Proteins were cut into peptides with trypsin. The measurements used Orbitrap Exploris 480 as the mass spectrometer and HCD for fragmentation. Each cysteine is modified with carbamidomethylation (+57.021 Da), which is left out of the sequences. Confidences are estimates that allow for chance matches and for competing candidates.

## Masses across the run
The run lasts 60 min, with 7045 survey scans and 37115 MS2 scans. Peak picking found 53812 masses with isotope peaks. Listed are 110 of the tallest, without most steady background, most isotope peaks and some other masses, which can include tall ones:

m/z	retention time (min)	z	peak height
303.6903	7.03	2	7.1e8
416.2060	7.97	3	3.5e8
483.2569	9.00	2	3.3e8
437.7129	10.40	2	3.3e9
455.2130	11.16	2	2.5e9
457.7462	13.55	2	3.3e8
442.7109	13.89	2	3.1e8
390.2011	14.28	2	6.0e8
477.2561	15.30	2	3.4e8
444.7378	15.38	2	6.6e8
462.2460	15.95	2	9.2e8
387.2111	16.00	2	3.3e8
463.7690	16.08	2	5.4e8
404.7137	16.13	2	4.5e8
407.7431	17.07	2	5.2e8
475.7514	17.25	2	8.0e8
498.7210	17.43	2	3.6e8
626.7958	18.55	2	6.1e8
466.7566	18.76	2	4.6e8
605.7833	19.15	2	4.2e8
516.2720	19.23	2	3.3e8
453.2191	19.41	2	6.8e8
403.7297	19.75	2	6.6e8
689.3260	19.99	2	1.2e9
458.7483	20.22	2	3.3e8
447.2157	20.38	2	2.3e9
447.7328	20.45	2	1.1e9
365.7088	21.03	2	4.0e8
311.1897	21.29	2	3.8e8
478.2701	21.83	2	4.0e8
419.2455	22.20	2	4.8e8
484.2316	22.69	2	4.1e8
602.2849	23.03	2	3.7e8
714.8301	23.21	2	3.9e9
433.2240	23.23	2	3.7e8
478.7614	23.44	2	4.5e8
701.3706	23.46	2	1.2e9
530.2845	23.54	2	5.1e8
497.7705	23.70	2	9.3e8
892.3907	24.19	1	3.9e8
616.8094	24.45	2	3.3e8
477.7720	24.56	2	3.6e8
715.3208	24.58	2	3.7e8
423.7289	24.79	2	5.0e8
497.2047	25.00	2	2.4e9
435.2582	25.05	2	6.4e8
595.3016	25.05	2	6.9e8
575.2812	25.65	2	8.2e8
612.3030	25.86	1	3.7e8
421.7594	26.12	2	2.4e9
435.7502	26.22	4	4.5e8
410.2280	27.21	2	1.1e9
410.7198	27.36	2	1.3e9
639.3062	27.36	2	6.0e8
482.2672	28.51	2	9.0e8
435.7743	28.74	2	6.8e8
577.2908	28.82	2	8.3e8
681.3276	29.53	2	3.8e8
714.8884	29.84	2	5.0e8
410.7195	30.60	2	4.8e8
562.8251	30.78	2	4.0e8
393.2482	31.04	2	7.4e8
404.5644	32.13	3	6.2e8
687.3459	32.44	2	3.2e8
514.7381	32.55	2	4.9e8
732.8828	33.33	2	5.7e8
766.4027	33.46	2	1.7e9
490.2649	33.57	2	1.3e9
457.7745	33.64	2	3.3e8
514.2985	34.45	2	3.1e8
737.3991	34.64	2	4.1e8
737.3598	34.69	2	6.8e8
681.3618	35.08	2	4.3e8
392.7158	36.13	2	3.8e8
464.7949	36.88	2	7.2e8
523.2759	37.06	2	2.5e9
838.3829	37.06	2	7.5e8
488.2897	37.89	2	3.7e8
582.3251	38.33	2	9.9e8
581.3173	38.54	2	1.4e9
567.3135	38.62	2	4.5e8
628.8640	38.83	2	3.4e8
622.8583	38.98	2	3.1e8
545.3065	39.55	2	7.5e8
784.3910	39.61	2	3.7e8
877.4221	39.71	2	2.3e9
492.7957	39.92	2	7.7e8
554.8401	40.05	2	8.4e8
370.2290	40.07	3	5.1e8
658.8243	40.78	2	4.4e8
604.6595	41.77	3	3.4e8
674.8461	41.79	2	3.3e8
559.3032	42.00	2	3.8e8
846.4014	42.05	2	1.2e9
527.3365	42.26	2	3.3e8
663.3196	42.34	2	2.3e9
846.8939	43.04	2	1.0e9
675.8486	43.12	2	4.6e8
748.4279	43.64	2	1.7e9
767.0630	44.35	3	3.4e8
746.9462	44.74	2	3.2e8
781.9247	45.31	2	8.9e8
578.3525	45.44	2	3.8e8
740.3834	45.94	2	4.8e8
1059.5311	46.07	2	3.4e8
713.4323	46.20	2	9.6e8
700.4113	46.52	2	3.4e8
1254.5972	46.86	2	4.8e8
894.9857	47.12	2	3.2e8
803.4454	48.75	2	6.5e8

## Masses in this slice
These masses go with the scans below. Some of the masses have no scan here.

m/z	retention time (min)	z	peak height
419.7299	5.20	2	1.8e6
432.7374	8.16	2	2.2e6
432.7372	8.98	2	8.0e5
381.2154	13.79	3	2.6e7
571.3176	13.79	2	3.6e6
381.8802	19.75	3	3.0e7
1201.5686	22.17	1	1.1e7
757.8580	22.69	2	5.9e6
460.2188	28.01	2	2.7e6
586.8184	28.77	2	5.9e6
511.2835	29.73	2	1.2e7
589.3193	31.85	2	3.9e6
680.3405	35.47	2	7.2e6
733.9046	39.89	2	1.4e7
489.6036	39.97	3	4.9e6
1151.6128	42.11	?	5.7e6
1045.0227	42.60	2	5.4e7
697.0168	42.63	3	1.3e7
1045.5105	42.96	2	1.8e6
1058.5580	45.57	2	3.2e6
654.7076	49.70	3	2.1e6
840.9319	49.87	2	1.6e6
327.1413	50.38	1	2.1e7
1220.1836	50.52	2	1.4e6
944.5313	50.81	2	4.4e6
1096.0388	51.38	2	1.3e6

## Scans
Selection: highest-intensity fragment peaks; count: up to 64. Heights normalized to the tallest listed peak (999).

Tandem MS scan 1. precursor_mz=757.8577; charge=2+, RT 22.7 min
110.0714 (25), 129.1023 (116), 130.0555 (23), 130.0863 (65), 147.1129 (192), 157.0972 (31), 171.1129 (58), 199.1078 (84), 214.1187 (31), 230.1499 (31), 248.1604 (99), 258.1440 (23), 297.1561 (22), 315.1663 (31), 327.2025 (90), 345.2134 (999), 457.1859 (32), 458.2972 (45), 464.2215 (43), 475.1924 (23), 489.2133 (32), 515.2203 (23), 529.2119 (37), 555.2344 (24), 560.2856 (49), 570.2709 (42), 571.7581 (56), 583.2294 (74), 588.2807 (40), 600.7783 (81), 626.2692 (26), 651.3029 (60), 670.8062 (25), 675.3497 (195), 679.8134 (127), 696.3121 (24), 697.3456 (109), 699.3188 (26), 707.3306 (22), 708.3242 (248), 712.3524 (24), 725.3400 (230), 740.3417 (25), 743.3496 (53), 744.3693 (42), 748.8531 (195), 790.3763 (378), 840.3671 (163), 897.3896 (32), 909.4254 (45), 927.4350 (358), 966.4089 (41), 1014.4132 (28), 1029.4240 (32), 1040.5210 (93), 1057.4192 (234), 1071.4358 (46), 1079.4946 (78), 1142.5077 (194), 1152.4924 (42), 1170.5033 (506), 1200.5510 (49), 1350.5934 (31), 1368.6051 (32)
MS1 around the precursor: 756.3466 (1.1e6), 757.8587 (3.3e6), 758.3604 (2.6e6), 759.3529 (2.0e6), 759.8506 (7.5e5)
Peak labels: nothing assigned
Leading candidate: no confident match

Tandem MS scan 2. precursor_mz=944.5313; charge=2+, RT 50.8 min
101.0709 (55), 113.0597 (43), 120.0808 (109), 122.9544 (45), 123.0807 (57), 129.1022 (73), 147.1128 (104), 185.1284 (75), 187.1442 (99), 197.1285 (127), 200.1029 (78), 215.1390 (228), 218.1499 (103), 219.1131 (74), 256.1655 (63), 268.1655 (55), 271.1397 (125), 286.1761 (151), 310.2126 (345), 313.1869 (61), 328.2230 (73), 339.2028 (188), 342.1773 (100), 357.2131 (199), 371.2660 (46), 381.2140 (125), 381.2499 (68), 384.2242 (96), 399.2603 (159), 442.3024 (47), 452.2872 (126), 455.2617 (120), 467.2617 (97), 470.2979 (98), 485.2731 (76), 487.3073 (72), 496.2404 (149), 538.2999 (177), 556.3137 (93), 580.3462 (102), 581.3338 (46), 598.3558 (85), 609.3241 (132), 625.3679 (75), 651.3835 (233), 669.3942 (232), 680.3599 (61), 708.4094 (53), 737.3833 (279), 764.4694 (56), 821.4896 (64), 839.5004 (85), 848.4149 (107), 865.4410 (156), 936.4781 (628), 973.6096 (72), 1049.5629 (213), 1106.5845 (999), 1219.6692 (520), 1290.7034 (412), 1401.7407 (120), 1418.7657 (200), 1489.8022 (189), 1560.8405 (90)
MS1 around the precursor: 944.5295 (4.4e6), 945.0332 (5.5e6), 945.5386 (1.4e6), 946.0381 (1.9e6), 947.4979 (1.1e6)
Peak labels: 147.1128 is y1; 218.1499 is y2; 381.2140 is y3; 496.2404 is y4; 609.3241 is y5; 680.3599 is y6; 737.3833 is y7; 865.4410 is y8; 936.4781 is y9; 1049.5629 is y10; 1106.5845 is y11; 1219.6692 is y12; 1290.7034 is y13; 1418.7657 is y14; 1489.8022 is y15; 1560.8405 is y16; 215.1390 is b2; 328.2230 is b3; 399.2603 is b4; 470.2979 is b5; 598.3558 is b6; 669.3942 is b7; 839.5004 is b9; 129.1022 is y1-H2O; 848.4149 is y8-NH3; 1401.7407 is y14-NH3; 197.1285 is b2-H2O; 310.2126 is b3-H2O; 381.2499 is b4-H2O; 452.2872 is b5-H2O; 580.3462 is b6-H2O; 581.3338 is b6-NH3; 651.3835 is b7-H2O; 764.4694 is b8-H2O; 821.4896 is b9-H2O; 187.1442 is a2; 371.2660 is a4; 442.3024 is a5; 185.1284 is internal IA; 200.1029 is internal AQ; 256.1655 is internal IAA; 268.1655 is internal TIA-H2O; 271.1397 is internal AAQ; 286.1761 is internal TIA; 313.1869 is internal QAL; 342.1773 is internal AAQA; 357.2131 is internal TIAA; 384.2242 is internal IAAQ; 101.0709 is imm. Q
Leading candidate: ITIAAQALGIAQGALDYAK - 99%

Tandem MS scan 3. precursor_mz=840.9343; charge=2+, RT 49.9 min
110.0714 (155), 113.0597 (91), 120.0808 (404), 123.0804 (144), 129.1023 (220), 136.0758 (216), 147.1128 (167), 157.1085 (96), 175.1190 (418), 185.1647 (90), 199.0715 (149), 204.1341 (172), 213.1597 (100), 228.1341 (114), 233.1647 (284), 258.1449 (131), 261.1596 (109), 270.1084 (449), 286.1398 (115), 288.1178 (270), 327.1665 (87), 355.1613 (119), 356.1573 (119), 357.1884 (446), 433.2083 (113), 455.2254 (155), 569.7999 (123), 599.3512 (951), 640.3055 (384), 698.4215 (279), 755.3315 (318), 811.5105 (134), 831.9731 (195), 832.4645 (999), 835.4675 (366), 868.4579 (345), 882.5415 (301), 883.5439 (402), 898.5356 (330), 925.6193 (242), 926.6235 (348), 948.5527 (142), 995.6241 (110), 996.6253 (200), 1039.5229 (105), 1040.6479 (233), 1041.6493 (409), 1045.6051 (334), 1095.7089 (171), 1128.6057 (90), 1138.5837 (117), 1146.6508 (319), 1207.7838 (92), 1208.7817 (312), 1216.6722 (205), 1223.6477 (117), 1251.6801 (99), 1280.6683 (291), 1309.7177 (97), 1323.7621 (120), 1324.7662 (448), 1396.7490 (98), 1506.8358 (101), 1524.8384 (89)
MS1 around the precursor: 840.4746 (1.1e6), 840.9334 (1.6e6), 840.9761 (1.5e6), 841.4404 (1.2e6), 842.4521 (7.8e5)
Peak labels: 175.1190 is y1; 835.4675 is y7; 948.5527 is y8; 1223.6477 is y11; 1280.6683 is y12; 288.1178 is b3; 157.1085 is y1-H2O; 1216.6722 is y12-CH4SO; 199.0715 is b2-H2O; 270.1084 is b3-H2O; 120.0808 is imm. F
Leading candidate: DTALGGAM(ox)IGFTELLR - 90%

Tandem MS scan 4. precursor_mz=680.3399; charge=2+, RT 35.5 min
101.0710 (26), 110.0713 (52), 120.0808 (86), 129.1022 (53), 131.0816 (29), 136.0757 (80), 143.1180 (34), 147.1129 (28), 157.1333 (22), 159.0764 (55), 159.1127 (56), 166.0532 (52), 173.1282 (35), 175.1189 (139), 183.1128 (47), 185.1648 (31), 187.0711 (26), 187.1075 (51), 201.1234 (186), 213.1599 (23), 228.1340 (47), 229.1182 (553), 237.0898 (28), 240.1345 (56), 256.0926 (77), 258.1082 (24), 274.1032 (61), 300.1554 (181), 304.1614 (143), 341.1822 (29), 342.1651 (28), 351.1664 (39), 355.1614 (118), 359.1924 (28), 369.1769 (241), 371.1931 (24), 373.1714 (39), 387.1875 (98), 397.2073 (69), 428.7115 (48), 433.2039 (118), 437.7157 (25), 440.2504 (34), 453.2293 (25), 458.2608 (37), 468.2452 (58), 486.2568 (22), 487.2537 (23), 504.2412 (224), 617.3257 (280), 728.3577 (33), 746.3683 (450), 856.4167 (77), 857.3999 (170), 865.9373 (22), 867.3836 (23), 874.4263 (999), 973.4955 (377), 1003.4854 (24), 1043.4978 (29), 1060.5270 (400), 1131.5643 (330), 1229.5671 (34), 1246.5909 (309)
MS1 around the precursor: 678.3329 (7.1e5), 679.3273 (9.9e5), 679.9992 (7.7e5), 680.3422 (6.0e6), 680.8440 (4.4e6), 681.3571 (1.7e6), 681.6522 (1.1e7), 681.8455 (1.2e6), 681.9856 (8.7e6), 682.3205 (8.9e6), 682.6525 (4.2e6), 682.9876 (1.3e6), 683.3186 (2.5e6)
Peak labels: 175.1189 is y1; 304.1614 is y2; 433.2039 is y3; 504.2412 is y4; 617.3257 is y5; 746.3683 is y6; 874.4263 is y7; 437.7157 is y7^2; 973.4955 is y8; 487.2537 is y8^2; 1060.5270 is y9; 1131.5643 is y10; 1246.5909 is y11; 229.1182 is b2; 300.1554 is b3; 387.1875 is b4; 486.2568 is b5; 728.3577 is y6-H2O; 856.4167 is y7-H2O; 857.3999 is y7-NH3; 428.7115 is y7-H2O^2; 1043.4978 is y9-NH3; 1229.5671 is y11-NH3; 369.1769 is b4-H2O; 468.2452 is b5-H2O; 201.1234 is a2; 359.1924 is a4; 458.2608 is a5; 131.0816 is internal AS-CO; 159.0764 is internal AS; 159.1127 is internal SV-CO; 187.0711 is internal DA; 187.1075 is internal SV; 228.1340 is internal VQ; 256.0926 is internal DAS-H2O; 258.1082 is internal QE; 274.1032 is internal DAS; 371.1931 is internal QEL; 373.1714 is internal DASV; 101.0710 is imm. Q
Leading candidate: IDASVQELAEER - 99%

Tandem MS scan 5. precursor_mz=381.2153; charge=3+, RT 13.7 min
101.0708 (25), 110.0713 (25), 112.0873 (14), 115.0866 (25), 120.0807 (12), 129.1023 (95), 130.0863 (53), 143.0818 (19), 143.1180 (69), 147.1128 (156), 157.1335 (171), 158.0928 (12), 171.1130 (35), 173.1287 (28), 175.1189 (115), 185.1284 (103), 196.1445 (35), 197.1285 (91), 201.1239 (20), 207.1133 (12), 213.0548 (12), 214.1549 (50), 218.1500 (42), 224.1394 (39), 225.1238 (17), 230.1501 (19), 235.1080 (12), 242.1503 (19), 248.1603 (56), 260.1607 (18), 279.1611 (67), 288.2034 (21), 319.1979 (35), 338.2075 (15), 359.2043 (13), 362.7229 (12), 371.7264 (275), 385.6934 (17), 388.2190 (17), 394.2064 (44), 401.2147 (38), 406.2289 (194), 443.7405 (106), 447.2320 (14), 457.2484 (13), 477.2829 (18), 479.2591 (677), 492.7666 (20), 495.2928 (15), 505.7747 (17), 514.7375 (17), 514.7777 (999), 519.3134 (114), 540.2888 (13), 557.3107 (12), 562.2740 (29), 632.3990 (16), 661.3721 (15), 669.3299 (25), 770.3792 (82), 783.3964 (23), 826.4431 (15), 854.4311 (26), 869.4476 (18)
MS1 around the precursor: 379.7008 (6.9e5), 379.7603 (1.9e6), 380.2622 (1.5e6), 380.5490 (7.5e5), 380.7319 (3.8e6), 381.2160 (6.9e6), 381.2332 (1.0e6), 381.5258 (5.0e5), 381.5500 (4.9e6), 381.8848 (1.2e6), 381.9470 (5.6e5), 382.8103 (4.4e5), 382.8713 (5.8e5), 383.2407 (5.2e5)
Peak labels: 175.1189 is y1; 401.2147 is y3; 557.3107 is y4; 279.1611 is y4^2; 394.2064 is y6^2; 443.7405 is y7^2; 479.2591 is y8^2; 514.7777 is y9^2; 185.1284 is b2; 158.0928 is y1-NH3; 540.2888 is y4-NH3; 669.3299 is y5-NH3; 770.3792 is y6-NH3; 385.6934 is y6-NH3^2; 869.4476 is y7-NH3; 505.7747 is y9-H2O^2; 157.1335 is a2; 115.0866 is internal AA-CO; 143.0818 is internal AA; 143.1180 is internal AV-CO; 171.1130 is internal AV; 173.1287 is internal VT-CO; 201.1239 is internal VT; 242.1503 is internal AAV; 112.0873 is imm. R-NH3
Leading candidate: IAAVTERPER - 99%

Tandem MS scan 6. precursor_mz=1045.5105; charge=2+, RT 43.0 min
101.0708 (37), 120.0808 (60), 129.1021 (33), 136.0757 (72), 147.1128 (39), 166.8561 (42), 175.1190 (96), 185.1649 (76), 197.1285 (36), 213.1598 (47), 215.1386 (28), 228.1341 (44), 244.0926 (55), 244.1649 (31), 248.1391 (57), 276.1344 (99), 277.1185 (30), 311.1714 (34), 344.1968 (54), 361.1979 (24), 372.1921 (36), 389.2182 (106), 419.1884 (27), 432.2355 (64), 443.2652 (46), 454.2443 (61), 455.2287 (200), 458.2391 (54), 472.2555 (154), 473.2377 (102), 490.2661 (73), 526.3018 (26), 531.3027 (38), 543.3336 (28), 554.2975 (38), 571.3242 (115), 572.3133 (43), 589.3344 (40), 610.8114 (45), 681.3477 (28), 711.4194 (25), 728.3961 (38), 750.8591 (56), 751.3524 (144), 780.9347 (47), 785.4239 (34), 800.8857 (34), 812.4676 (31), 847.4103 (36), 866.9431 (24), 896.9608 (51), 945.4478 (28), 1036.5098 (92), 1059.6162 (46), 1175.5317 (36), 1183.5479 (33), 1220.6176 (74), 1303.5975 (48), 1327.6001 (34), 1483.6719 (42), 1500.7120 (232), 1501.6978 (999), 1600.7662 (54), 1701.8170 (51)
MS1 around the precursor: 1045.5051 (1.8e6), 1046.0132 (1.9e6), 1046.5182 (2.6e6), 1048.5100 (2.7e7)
Peak labels: 175.1190 is y1; 419.1884 is y3; 728.3961 is y6; 945.4478 is y8; 1175.5317 is y10; 1303.5975 is y12; 1501.6978 is y14; 751.3524 is y14^2; 1600.7662 is y15; 800.8857 is y15^2; 1701.8170 is y16; 276.1344 is b2; 389.2182 is b3; 490.2661 is b4; 589.3344 is b5; 372.1921 is b3-NH3; 472.2555 is b4-H2O; 473.2377 is b4-NH3; 571.3242 is b5-H2O; 572.3133 is b5-NH3; 101.0708 is a1; 248.1391 is a2; 1036.5098 is prec-H2O^2; 185.1649 is internal VI-CO; 197.1285 is internal VP; 213.1598 is internal VI; 215.1386 is internal LT; 120.0808 is imm. F
Leading candidate: QFLTVPTGAETCGPVIQ(deam)DR - 95%

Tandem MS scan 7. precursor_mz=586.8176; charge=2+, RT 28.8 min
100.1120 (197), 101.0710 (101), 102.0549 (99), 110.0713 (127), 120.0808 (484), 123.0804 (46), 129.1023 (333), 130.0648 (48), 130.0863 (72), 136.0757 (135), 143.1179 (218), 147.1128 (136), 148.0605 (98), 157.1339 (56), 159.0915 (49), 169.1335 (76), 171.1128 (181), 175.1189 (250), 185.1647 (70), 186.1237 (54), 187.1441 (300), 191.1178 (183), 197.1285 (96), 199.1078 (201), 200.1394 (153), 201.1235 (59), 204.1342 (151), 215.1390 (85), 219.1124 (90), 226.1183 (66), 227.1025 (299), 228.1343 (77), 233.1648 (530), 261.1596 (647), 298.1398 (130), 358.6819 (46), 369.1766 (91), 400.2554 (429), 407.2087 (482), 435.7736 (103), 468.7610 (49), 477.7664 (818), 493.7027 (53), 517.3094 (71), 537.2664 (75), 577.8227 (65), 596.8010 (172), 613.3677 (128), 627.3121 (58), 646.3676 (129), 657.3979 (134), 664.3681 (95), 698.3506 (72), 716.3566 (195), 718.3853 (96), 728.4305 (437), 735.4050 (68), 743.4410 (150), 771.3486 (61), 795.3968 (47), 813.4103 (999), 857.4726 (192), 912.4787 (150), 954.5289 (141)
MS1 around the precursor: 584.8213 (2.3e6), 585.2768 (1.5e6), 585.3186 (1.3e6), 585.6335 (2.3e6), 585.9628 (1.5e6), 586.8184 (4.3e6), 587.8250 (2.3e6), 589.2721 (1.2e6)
Peak labels: 147.1128 is y1; 204.1342 is y2; 400.2554 is y4; 657.3979 is y7; 728.4305 is y8; 857.4726 is y9; 954.5289 is y10; 477.7664 is y10^2; 219.1124 is b2; 129.1023 is y1-H2O; 130.0863 is y1-NH3; 186.1237 is y2-H2O; 468.7610 is y10-H2O^2; 191.1178 is a2; 298.1398 is internal APQ(deam); 369.1766 is internal APQ(deam)A; 120.0808 is imm. F
Leading candidate: FAPQ(deam)AASVPVGK - 99%

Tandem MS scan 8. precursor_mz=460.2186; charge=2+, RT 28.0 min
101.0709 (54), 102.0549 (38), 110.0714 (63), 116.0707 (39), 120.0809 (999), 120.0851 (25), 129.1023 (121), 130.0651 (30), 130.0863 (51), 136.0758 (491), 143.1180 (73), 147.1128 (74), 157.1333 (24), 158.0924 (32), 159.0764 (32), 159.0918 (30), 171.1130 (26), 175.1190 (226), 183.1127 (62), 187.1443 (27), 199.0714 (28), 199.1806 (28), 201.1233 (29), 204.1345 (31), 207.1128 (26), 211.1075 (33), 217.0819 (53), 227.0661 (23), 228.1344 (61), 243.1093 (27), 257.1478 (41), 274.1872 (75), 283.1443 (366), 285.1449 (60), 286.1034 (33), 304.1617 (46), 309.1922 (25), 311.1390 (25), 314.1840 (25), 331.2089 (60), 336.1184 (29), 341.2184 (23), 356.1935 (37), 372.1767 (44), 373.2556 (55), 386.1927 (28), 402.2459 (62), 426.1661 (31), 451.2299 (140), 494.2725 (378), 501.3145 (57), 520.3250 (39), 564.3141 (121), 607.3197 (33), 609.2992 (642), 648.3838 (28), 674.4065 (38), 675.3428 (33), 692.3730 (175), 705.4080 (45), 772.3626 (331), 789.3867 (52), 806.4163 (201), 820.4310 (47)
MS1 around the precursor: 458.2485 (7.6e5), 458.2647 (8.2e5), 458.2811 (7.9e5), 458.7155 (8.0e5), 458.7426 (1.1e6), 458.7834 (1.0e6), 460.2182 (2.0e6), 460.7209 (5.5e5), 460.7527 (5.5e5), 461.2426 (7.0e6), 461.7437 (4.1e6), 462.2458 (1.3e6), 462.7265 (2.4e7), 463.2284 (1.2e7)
Peak labels: 175.1190 is y1; 274.1872 is y2; 331.2089 is y3; 494.2725 is y4; 609.2992 is y5; 772.3626 is y6; 311.1390 is b2; 426.1661 is b3; 158.0924 is y1-NH3; 314.1840 is y3-NH3; 283.1443 is a2; 336.1184 is internal DYG; 120.0809 is imm. F; 136.0758 is imm. Y
Leading candidate: FYDYGVR - 99%

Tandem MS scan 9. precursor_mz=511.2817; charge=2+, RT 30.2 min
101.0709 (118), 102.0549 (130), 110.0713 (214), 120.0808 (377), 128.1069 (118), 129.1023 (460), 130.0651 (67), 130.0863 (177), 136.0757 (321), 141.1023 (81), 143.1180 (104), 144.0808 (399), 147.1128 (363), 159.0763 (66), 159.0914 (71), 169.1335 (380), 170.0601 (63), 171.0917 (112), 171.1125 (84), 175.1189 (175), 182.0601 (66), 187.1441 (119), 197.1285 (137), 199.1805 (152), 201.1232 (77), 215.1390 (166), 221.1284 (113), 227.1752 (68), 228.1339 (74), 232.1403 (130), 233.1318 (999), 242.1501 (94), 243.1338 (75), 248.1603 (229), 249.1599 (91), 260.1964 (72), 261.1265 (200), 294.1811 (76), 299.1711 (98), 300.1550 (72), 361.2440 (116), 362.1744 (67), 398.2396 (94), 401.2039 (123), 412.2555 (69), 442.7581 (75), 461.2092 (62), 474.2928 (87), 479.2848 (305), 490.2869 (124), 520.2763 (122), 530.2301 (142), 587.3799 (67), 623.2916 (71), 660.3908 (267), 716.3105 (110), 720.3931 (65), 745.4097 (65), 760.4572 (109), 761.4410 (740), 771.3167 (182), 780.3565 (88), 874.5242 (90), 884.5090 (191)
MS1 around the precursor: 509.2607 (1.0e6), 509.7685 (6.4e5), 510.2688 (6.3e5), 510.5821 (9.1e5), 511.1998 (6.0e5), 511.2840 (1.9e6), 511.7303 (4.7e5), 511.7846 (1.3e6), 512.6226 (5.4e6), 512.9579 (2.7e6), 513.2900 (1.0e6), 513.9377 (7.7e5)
Peak labels: 147.1128 is y1; 248.1603 is y2; 361.2440 is y3; 490.2869 is y4; 660.3908 is y6; 761.4410 is y7; 874.5242 is y8; 261.1265 is b2; 362.1744 is b3; 129.1023 is y1-H2O; 130.0863 is y1-NH3; 197.1285 is b2-CH4SO; 233.1318 is a2; 479.2848 is prec-CH4SO^2; 300.1550 is internal GIQ(deam); 401.2039 is internal TGIQ(deam)
Leading candidate: M(ox)ITGIQ(deam)ITK - 99%

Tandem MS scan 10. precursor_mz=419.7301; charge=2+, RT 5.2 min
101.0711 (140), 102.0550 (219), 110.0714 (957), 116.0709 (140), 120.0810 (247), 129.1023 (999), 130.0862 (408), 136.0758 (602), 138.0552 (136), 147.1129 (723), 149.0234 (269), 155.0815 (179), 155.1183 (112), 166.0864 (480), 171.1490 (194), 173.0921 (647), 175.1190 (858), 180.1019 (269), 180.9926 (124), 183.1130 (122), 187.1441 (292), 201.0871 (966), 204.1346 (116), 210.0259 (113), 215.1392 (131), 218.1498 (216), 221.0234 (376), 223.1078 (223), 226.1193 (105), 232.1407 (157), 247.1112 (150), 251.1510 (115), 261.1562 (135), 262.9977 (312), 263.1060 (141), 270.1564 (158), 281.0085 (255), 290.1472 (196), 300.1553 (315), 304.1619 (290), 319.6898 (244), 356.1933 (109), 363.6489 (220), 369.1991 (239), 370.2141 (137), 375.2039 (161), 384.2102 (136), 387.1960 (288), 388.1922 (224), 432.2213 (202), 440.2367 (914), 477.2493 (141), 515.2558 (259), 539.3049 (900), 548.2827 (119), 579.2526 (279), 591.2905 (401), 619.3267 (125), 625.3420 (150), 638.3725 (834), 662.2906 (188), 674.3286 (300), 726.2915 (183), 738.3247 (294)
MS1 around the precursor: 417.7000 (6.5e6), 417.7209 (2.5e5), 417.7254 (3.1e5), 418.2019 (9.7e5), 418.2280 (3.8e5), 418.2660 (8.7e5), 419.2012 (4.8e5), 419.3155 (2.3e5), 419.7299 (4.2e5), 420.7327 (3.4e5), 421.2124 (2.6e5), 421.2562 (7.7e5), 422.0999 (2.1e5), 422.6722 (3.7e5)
Peak labels: 175.1190 is y1; 232.1407 is y2; 369.1991 is y3; 440.2367 is y4; 539.3049 is y5; 270.1564 is y5^2; 638.3725 is y6; 319.6898 is y6^2; 384.2102 is y7^2; 201.0871 is b2; 300.1553 is b3; 304.1619 is b6^2; 375.2039 is y7-H2O^2; 173.0921 is a2; 102.0550 is imm. E; 110.0714 is imm. H
Leading candidate: AEVVAHGR - 99%

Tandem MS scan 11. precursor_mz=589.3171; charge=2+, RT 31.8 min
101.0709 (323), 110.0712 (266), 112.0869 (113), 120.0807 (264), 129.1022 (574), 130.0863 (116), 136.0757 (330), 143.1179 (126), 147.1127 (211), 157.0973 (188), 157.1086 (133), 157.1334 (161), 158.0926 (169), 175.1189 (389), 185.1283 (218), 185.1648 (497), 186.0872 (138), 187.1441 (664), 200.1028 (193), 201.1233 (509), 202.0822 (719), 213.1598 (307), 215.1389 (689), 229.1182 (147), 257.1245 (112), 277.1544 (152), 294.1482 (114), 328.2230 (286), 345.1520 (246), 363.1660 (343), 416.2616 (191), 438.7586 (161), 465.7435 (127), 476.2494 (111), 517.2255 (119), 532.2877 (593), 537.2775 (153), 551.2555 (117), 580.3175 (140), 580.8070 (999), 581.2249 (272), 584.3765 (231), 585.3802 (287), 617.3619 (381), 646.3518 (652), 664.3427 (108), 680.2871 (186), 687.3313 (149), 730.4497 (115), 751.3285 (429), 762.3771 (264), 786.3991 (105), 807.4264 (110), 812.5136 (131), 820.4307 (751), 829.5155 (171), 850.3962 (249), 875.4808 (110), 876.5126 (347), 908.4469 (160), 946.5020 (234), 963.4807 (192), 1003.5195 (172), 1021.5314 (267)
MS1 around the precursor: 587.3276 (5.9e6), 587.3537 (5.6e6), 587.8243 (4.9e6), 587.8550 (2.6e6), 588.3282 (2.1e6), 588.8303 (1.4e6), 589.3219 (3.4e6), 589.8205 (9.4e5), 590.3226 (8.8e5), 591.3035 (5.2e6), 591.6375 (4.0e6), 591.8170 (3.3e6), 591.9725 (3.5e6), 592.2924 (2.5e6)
Peak labels: 175.1189 is y1; 416.2616 is y4; 646.3518 is y6; 908.4469 is y8; 1021.5314 is y9; 532.2877 is b4; 762.3771 is b6; 946.5020 is b8; 1003.5195 is b9; 157.1086 is y1-H2O; 158.0926 is y1-NH3; 580.3175 is prec-H2O^2; 580.8070 is prec-NH3^2; 112.0869 is imm. R-NH3; 120.0807 is imm. F
Leading candidate: RLFDTELAGR - 85%

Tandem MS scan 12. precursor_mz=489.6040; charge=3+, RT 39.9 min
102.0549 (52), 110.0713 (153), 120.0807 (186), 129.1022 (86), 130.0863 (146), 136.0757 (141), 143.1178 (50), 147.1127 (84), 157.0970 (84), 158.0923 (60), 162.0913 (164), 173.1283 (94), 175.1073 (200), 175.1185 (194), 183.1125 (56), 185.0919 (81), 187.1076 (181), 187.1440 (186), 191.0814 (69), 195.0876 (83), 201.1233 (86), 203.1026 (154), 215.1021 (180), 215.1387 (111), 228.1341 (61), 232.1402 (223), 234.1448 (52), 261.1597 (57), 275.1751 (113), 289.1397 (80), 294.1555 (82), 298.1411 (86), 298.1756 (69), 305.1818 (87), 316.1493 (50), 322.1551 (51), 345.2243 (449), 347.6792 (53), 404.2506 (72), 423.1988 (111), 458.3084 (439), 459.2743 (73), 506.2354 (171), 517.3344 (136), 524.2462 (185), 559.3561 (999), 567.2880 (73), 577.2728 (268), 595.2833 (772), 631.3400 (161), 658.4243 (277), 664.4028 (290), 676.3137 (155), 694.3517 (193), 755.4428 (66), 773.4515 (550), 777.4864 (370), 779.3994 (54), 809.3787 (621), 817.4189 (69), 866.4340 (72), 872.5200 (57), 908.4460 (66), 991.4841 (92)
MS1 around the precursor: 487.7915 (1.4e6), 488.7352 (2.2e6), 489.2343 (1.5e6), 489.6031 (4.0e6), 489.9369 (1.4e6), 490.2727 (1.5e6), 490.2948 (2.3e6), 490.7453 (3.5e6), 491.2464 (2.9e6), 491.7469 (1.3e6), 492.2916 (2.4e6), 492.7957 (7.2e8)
Peak labels: 175.1185 is y1; 232.1402 is y2; 345.2243 is y3; 458.3084 is y4; 559.3561 is y5; 658.4243 is y6; 773.4515 is y7; 872.5200 is y8; 195.0876 is b2; 294.1555 is b3; 423.1988 is b4; 524.2462 is b5; 595.2833 is b6; 694.3517 is b7; 347.6792 is b7^2; 809.3787 is b8; 908.4460 is b9; 158.0923 is y1-NH3; 755.4428 is y7-H2O; 506.2354 is b5-H2O; 577.2728 is b6-H2O; 289.1397 is b6-H2O^2; 991.4841 is b10-H2O; 567.2880 is a6; 129.1022 is internal GV-CO; 157.0970 is internal GV; 173.1283 is internal VT-CO; 183.1125 is internal VT-H2O; 187.1076 is internal VD-CO; 187.1440 is internal TL-CO; 201.1233 is internal VT; 215.1021 is internal VD; 215.1387 is internal TL; 298.1411 is internal DVT-H2O; 316.1493 is internal DVT; 102.0549 is imm. E; 110.0713 is imm. H
Leading candidate: HGVETAVDVTLLGR - 99%

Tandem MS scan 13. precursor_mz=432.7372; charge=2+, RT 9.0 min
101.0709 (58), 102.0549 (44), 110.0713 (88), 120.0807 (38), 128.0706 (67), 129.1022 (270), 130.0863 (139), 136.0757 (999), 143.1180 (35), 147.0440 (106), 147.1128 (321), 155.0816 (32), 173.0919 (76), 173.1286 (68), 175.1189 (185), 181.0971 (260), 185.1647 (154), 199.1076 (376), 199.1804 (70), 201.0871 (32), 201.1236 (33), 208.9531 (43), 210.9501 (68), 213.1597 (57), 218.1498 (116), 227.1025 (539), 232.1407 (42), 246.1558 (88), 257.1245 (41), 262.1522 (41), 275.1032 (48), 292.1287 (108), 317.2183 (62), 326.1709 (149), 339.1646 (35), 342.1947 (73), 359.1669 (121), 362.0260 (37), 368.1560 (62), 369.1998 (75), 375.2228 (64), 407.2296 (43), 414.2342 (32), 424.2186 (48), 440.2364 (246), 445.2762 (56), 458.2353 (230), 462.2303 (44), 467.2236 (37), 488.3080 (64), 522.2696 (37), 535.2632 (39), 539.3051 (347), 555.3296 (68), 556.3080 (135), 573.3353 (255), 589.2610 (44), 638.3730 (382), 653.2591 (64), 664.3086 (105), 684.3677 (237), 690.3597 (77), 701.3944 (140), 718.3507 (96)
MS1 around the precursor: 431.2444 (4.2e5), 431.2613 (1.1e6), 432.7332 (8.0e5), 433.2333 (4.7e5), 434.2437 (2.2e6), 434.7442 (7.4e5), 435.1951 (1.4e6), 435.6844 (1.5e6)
Compared with scan 10, the neutral mass is about 26.01 Da heavier. Shared peaks include that scan's y1, y2, y3, y4, y5 and y6. Moved by the same mass: scan 10's b2 to 227.1025, b3 to 326.1709.
Peak labels: 175.1189 is y1; 232.1407 is y2; 369.1998 is y3; 440.2364 is y4; 539.3051 is y5; 638.3730 is y6; 227.1025 is b2; 326.1709 is b3; 690.3597 is b7; 407.2296 is b4-H2O; 199.1076 is a2; 102.0549 is imm. E; 110.0713 is imm. H
Leading candidate: (+26)-AEVVAHGR - 80%

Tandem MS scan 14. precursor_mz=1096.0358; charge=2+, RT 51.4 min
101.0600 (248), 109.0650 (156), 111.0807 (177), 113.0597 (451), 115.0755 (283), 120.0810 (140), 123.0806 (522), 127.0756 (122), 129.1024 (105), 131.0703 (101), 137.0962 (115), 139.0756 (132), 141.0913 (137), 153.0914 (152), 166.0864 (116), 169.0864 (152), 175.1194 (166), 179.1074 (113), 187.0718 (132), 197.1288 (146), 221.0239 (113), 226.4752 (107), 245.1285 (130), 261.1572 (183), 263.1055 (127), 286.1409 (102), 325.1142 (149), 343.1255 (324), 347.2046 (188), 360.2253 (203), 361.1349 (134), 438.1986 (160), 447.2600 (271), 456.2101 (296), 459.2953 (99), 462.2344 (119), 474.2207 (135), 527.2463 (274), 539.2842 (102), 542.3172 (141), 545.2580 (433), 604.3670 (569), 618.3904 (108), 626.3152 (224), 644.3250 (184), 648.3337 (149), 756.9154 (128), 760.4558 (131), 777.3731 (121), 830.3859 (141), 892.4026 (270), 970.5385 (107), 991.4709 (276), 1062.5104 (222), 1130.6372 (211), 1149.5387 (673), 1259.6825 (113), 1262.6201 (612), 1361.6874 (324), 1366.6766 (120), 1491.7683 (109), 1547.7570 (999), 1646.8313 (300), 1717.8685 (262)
Peak labels: 175.1194 is y1; 347.2046 is y3; 462.2344 is y4; 648.3337 is y6; 777.3731 is y7; 892.4026 is y8; 991.4709 is y9; 1062.5104 is y10; 1149.5387 is y11; 1262.6201 is y12; 1361.6874 is y13; 1547.7570 is y15; 1646.8313 is y16; 1717.8685 is y17; 187.0718 is b2; 361.1349 is b4; 474.2207 is b5; 545.2580 is b6; 644.3250 is b7; 830.3859 is b9; 343.1255 is b4-H2O; 456.2101 is b5-H2O; 527.2463 is b6-H2O; 626.3152 is b7-H2O; 286.1409 is internal VGE
Leading candidate: DASSIAVGEVISAVDESVDATR - 99%

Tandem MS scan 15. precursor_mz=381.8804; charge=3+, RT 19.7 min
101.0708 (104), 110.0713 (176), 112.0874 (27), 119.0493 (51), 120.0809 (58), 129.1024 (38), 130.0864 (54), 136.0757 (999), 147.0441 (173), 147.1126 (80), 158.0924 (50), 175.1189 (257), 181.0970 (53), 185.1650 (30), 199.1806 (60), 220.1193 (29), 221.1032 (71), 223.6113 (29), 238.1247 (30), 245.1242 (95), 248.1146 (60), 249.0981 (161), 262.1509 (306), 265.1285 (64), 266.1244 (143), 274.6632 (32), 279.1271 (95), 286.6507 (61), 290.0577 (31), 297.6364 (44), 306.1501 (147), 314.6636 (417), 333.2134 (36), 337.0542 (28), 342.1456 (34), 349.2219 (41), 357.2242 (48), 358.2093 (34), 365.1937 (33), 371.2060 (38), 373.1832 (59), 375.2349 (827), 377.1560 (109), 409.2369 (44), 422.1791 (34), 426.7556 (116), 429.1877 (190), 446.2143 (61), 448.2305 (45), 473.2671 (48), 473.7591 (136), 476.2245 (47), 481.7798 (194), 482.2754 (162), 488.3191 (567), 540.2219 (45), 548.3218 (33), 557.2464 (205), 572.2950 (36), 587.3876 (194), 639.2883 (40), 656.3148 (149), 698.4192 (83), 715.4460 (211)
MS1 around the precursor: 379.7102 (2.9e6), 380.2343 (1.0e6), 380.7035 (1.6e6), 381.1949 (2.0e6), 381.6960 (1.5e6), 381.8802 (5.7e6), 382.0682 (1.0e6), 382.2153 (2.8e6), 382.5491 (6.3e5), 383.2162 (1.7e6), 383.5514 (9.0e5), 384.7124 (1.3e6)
Peak labels: 175.1189 is y1; 262.1509 is y2; 375.2349 is y3; 488.3191 is y4; 587.3876 is y5; 715.4460 is y6; 426.7556 is y7^2; 429.1877 is b3; 557.2464 is b4; 279.1271 is b4^2; 656.3148 is b5; 158.0924 is y1-NH3; 245.1242 is y2-NH3; 357.2242 is y3-H2O; 358.2093 is y3-NH3; 698.4192 is y6-NH3; 349.2219 is y6-H2O^2; 481.7798 is y8-H2O^2; 482.2754 is y8-NH3^2; 540.2219 is b4-NH3; 639.2883 is b5-NH3; 266.1244 is internal QH; 365.1937 is internal HQV; 101.0708 is imm. Q; 110.0713 is imm. H; 112.0874 is imm. R-NH3; 136.0757 is imm. Y
Leading candidate: YQHQVLLSR - 99%

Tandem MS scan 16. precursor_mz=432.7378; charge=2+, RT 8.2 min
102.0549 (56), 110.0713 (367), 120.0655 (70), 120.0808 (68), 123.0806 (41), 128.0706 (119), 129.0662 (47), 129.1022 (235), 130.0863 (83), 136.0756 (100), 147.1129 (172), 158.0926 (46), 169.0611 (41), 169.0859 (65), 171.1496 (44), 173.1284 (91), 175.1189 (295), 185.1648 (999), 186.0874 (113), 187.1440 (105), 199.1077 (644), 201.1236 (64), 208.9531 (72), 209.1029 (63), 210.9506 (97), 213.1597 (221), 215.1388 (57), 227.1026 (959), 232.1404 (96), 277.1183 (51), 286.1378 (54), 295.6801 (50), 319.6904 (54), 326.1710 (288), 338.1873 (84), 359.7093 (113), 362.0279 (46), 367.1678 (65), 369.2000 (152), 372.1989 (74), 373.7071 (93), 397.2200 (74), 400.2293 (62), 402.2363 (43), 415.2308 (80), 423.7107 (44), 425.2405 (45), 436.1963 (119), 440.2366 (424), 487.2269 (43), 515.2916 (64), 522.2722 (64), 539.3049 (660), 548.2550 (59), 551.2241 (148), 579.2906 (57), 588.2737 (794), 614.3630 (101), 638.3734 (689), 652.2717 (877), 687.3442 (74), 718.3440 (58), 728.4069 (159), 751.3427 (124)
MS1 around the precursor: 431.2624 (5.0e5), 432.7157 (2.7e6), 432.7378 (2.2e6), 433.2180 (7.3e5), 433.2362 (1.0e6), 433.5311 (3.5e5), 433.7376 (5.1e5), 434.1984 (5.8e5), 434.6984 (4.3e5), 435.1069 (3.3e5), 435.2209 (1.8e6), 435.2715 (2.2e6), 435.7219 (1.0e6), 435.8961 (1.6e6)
Against scan 10, the neutral mass is about 26.02 Da heavier. Shared peaks include that scan's y1, y2, y3, y4, y5, y6 and y6^2. Moved by the same mass: scan 10's b2 to 227.1026, b3 to 326.1710.
Peak labels: 175.1189 is y1; 232.1404 is y2; 369.2000 is y3; 440.2366 is y4; 539.3049 is y5; 638.3734 is y6; 319.6904 is y6^2; 227.1026 is b2; 326.1710 is b3; 425.2405 is b4; 158.0926 is y1-NH3; 199.1077 is a2; 209.1029 is internal AH; 102.0549 is imm. E; 110.0713 is imm. H
Leading candidate: (+26)-AEVVAHGR - 75%

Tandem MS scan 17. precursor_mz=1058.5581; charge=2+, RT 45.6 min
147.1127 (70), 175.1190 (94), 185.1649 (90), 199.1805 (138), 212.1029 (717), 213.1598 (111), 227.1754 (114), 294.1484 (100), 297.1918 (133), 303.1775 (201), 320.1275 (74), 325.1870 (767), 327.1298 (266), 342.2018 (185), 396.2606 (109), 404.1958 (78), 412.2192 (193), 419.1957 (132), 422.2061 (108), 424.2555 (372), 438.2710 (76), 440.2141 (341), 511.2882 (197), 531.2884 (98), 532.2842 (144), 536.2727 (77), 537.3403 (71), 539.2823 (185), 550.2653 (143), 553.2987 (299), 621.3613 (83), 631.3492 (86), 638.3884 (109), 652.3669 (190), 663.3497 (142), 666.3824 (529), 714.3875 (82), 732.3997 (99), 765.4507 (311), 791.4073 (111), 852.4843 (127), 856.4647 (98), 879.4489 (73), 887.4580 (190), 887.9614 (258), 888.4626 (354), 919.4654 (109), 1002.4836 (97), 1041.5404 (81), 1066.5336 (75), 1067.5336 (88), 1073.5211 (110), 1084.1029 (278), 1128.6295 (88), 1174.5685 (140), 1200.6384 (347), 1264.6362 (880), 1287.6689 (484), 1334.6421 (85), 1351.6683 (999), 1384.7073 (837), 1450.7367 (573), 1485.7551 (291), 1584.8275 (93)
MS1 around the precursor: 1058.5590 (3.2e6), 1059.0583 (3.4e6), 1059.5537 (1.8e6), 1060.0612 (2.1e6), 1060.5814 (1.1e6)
Peak labels: 147.1127 is y1; 294.1484 is y2; 422.2061 is y3; 550.2653 is y4; 663.3497 is y5; 791.4073 is y6; 919.4654 is y7; 1066.5336 is y8; 1264.6362 is y10; 1351.6683 is y11; 1450.7367 is y12; 887.9614 is y15^2; 227.1754 is b2; 342.2018 is b3; 553.2987 is b5; 666.3824 is b6; 765.4507 is b7; 852.4843 is b8; 404.1958 is y3-H2O; 1200.6384 is y10-CH4SO; 1287.6689 is y11-CH4SO; 1334.6421 is y11-NH3; 879.4489 is y15-NH3^2; 536.2727 is b5-NH3; 199.1805 is a2; 638.3884 is a6; 325.1870 is internal PNI; 327.1298 is internal DPN; 424.2555 is internal PNIV; 440.2141 is internal LDPN; 511.2882 is internal PNIVS; 888.4626 is y15^2 isotope; 1067.5336 is y8 isotope
Leading candidate: LLDPNIVSPTFQQLQQM(ox)K - 99%

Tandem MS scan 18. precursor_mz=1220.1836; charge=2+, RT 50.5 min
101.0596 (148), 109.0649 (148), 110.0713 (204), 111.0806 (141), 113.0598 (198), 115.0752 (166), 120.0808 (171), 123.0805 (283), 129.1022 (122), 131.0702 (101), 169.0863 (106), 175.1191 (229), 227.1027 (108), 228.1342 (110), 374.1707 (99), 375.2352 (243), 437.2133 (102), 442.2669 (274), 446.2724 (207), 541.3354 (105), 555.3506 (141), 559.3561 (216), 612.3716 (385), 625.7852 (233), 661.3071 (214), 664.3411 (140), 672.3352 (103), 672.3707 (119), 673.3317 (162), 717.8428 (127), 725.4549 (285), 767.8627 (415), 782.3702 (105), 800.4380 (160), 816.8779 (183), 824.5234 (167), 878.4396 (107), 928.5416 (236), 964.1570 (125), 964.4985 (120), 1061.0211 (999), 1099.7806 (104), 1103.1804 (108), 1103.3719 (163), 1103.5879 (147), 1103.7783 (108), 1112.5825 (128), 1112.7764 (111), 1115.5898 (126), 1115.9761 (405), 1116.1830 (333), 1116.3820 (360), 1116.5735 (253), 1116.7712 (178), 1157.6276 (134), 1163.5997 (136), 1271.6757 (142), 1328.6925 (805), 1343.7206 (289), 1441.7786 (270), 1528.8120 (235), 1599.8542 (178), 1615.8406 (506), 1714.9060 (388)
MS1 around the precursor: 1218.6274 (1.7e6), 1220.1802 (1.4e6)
Peak labels: 175.1191 is y1; 375.2352 is y3; 446.2724 is y4; 559.3561 is y5; 1157.6276 is y10; 1271.6757 is y11; 1328.6925 is y12; 1441.7786 is y13; 1528.8120 is y14; 1615.8406 is y15; 1714.9060 is y16; 442.2669 is b5; 555.3506 is b6; 612.3716 is b7; 725.4549 is b8; 824.5234 is b9; 228.1342 is internal GLG
Leading candidate: AVITGLGIVSSIGNNQQEVLASLR - 99%

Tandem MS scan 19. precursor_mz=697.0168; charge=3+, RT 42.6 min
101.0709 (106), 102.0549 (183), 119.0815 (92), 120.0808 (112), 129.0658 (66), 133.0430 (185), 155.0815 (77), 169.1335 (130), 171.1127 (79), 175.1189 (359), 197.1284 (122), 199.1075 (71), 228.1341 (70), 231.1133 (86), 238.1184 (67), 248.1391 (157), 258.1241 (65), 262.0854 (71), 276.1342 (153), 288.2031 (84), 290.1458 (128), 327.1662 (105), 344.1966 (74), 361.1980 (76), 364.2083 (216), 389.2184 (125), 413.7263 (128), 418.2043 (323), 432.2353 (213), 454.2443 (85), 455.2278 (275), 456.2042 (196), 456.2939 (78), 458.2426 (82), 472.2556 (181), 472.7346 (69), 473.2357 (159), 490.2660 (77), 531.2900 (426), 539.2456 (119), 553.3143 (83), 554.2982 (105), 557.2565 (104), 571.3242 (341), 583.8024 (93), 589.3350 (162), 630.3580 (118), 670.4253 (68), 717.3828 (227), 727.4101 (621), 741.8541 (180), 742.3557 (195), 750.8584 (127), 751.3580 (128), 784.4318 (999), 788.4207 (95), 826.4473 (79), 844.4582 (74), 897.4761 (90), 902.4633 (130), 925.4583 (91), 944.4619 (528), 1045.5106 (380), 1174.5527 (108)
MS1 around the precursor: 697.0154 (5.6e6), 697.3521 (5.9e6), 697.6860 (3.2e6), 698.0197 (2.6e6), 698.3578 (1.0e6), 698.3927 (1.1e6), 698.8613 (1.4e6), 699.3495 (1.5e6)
Relative to scan 6, this peptide measures about 0.98 Da lighter. Recurring here: scan 6's b2, b3, b4, b5 and y1. Moved by the same mass, divided by the ion's charge: scan 6's y3 to 418.2043, y6 to 727.4101, y8 to 944.4619, y10 to 1174.5527, y14^2 to 750.8584.
Peak labels: 175.1189 is y1; 290.1458 is y2; 418.2043 is y3; 531.2900 is y4; 630.3580 is y5; 727.4101 is y6; 364.2083 is y6^2; 784.4318 is y7; 944.4619 is y8; 472.7346 is y8^2; 1045.5106 is y9; 1174.5527 is y10; 750.8584 is y14^2; 276.1342 is b2; 389.2184 is b3; 490.2660 is b4; 589.3350 is b5; 844.4582 is b8; 741.8541 is y14-H2O^2; 258.1241 is b2-H2O; 472.2556 is b4-H2O; 473.2357 is b4-NH3; 571.3242 is b5-H2O; 826.4473 is b8-H2O; 897.4761 is b9-H2O; 101.0709 is a1; 248.1391 is a2; 129.0658 is internal GA; 155.0815 is internal GP; 169.1335 is internal VP-CO; 171.1127 is internal PT-CO; 197.1284 is internal VP; 199.1075 is internal PT; 262.0854 is internal TC; 327.1662 is internal PTGA; 557.2565 is internal PTGAET; 102.0549 is imm. E; 120.0808 is imm. F; 133.0430 is imm. C(cam); 742.3557 is y14-H2O^2 isotope; 751.3580 is y14^2 isotope
Leading candidate: QFLTVPTGAETCGPVIQDR - 99%

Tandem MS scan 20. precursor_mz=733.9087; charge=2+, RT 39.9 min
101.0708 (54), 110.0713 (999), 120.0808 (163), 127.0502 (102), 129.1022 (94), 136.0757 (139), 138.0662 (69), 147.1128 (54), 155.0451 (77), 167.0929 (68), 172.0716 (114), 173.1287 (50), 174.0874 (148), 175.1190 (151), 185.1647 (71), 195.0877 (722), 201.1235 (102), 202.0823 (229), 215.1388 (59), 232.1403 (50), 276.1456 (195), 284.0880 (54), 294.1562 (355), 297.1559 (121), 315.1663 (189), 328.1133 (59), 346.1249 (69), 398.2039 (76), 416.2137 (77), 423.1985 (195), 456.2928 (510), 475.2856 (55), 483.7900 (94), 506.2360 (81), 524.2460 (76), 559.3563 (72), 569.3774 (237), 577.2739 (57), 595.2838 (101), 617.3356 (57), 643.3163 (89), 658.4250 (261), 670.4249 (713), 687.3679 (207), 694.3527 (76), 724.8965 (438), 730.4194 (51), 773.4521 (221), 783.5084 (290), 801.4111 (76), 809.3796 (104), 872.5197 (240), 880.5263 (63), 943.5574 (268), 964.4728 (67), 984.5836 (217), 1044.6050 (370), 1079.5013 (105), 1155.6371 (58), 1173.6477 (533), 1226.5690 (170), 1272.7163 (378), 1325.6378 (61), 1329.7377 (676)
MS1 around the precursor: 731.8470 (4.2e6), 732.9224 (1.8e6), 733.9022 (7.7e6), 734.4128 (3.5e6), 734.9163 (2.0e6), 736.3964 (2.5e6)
The same neutral mass as scan 12, at another charge and at about the same time. Recurring here: scan 12's b7, b8, y1, y2, y5, y6, y7 and y8.
Peak labels: 175.1190 is y1; 232.1403 is y2; 559.3563 is y5; 658.4250 is y6; 773.4521 is y7; 872.5197 is y8; 943.5574 is y9; 1044.6050 is y10; 1173.6477 is y11; 1272.7163 is y12; 1329.7377 is y13; 195.0877 is b2; 294.1562 is b3; 423.1985 is b4; 524.2460 is b5; 595.2838 is b6; 694.3527 is b7; 809.3796 is b8; 1155.6371 is y11-H2O; 276.1456 is b3-H2O; 506.2360 is b5-H2O; 577.2739 is b6-H2O; 167.0929 is a2; 724.8965 is prec-H2O^2; 173.1287 is internal VT-CO; 201.1235 is internal VT; 215.1388 is internal TL; 110.0713 is imm. H
Leading candidate: HGVETAVDVTLLGR - 90%

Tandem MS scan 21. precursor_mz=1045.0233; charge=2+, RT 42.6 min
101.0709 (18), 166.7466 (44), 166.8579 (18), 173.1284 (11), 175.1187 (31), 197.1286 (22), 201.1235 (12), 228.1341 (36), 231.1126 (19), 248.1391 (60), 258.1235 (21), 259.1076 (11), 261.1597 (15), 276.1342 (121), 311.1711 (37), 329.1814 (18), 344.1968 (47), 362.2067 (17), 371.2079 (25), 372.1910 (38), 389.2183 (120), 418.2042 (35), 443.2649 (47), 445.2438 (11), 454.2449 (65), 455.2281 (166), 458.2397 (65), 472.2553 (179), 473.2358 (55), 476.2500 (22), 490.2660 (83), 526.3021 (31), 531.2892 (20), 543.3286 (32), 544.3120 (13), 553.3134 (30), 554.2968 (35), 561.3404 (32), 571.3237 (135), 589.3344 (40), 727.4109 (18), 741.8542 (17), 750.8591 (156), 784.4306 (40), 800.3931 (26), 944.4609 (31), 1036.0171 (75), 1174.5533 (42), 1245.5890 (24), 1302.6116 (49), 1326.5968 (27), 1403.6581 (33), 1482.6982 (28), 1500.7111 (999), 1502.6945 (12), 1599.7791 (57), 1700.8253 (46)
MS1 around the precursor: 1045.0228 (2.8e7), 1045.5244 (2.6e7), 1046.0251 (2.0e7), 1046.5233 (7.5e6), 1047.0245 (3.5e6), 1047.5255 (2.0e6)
Same neutral mass as scan 19, at another charge and at about the same time. Recurring here: scan 19's y1, y3, y4, y6, y7, y8, y10 and y14^2.
Peak labels: 175.1187 is y1; 418.2042 is y3; 531.2892 is y4; 727.4109 is y6; 784.4306 is y7; 944.4609 is y8; 1174.5533 is y10; 1245.5890 is y11; 1302.6116 is y12; 1403.6581 is y13; 1500.7111 is y14; 750.8591 is y14^2; 1599.7791 is y15; 800.3931 is y15^2; 1700.8253 is y16; 276.1342 is b2; 389.2183 is b3; 490.2660 is b4; 589.3344 is b5; 1482.6982 is y14-H2O; 741.8542 is y14-H2O^2; 258.1235 is b2-H2O; 259.1076 is b2-NH3; 371.2079 is b3-H2O; 372.1910 is b3-NH3; 472.2553 is b4-H2O; 473.2358 is b4-NH3; 571.3237 is b5-H2O; 101.0709 is a1; 248.1391 is a2; 561.3404 is a5; 1036.0171 is prec-H2O^2; 173.1284 is internal TV-CO; 197.1286 is internal VP; 201.1235 is internal TV; 261.1597 is internal FL; 344.1968 is internal FLT-H2O; 362.2067 is internal FLT
Leading candidate: QFLTVPTGAETCGPVIQDR - 99%

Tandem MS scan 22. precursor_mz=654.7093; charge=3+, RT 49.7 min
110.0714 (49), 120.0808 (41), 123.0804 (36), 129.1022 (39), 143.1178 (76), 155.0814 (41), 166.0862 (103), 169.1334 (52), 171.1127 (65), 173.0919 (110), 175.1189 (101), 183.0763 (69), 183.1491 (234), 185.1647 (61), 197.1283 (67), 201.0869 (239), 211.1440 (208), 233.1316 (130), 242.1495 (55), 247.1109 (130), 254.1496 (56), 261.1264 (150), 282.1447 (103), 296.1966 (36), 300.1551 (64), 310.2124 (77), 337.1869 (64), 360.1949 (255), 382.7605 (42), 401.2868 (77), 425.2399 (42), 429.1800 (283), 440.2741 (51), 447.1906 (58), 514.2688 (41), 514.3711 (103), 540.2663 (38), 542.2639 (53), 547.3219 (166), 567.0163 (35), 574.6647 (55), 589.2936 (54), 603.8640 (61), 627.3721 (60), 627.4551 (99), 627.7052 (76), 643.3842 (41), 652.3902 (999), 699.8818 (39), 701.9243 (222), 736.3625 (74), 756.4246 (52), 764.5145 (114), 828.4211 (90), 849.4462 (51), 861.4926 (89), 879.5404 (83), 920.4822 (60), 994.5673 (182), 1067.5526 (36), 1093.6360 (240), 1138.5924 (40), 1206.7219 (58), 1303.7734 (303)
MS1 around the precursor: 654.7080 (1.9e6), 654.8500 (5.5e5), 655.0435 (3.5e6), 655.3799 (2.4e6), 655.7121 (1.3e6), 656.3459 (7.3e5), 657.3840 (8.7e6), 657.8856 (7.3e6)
Peak labels: 175.1189 is y1; 401.2868 is y3; 514.3711 is y4; 627.4551 is y5; 764.5145 is y6; 382.7605 is y6^2; 879.5404 is y7; 440.2741 is y7^2; 994.5673 is y8; 1093.6360 is y9; 547.3219 is y9^2; 1206.7219 is y10; 603.8640 is y10^2; 1303.7734 is y11; 652.3902 is y11^2; 701.9243 is y12^2; 201.0869 is b2; 300.1551 is b3; 447.1906 is b4; 643.3842 is y11-H2O^2; 183.0763 is b2-H2O; 282.1447 is b3-H2O; 429.1800 is b4-H2O; 542.2639 is b5-H2O; 173.0919 is a2; 143.1178 is internal AV-CO; 169.1334 is internal VP-CO; 171.1127 is internal AV; 183.1491 is internal PI-CO; 197.1283 is internal VP; 211.1440 is internal PI; 233.1316 is internal M(ox)I-CO; 247.1109 is internal VM(ox); 261.1264 is internal M(ox)I; 310.2124 is internal IVP; 360.1949 is internal VM(ox)I; 425.2399 is internal PIVD; 540.2663 is internal PIVDD; 110.0714 is imm. H
Leading candidate: EAVM(ox)IVPIVDDHLILIR - 99%

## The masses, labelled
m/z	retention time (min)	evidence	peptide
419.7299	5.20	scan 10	AEVVAHGR
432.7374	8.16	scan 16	(+26)-AEVVAHGR (uncertain)
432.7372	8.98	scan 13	(+26)-AEVVAHGR (uncertain)
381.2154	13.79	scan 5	IAAVTERPER
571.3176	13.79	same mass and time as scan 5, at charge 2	IAAVTERPER
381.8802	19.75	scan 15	YQHQVLLSR
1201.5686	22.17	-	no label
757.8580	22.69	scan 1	no label
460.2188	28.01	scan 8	FYDYGVR
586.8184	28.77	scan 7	FAPQ(deam)AASVPVGK
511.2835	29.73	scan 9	M(ox)ITGIQ(deam)ITK
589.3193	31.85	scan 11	RLFDTELAGR
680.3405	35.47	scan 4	IDASVQELAEER
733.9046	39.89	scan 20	HGVETAVDVTLLGR
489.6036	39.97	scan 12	HGVETAVDVTLLGR
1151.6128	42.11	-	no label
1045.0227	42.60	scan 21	QFLTVPTGAETCGPVIQDR
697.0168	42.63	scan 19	QFLTVPTGAETCGPVIQDR
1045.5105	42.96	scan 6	QFLTVPTGAETCGPVIQ(deam)DR
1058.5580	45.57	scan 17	LLDPNIVSPTFQQLQQM(ox)K
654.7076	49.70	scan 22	EAVM(ox)IVPIVDDHLILIR
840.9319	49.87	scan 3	DTALGGAM(ox)IGFTELLR
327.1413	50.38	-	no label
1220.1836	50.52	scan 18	AVITGLGIVSSIGNNQQEVLASLR
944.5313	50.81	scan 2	ITIAAQALGIAQGALDYAK
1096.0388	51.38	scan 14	DASSIAVGEVISAVDESVDATR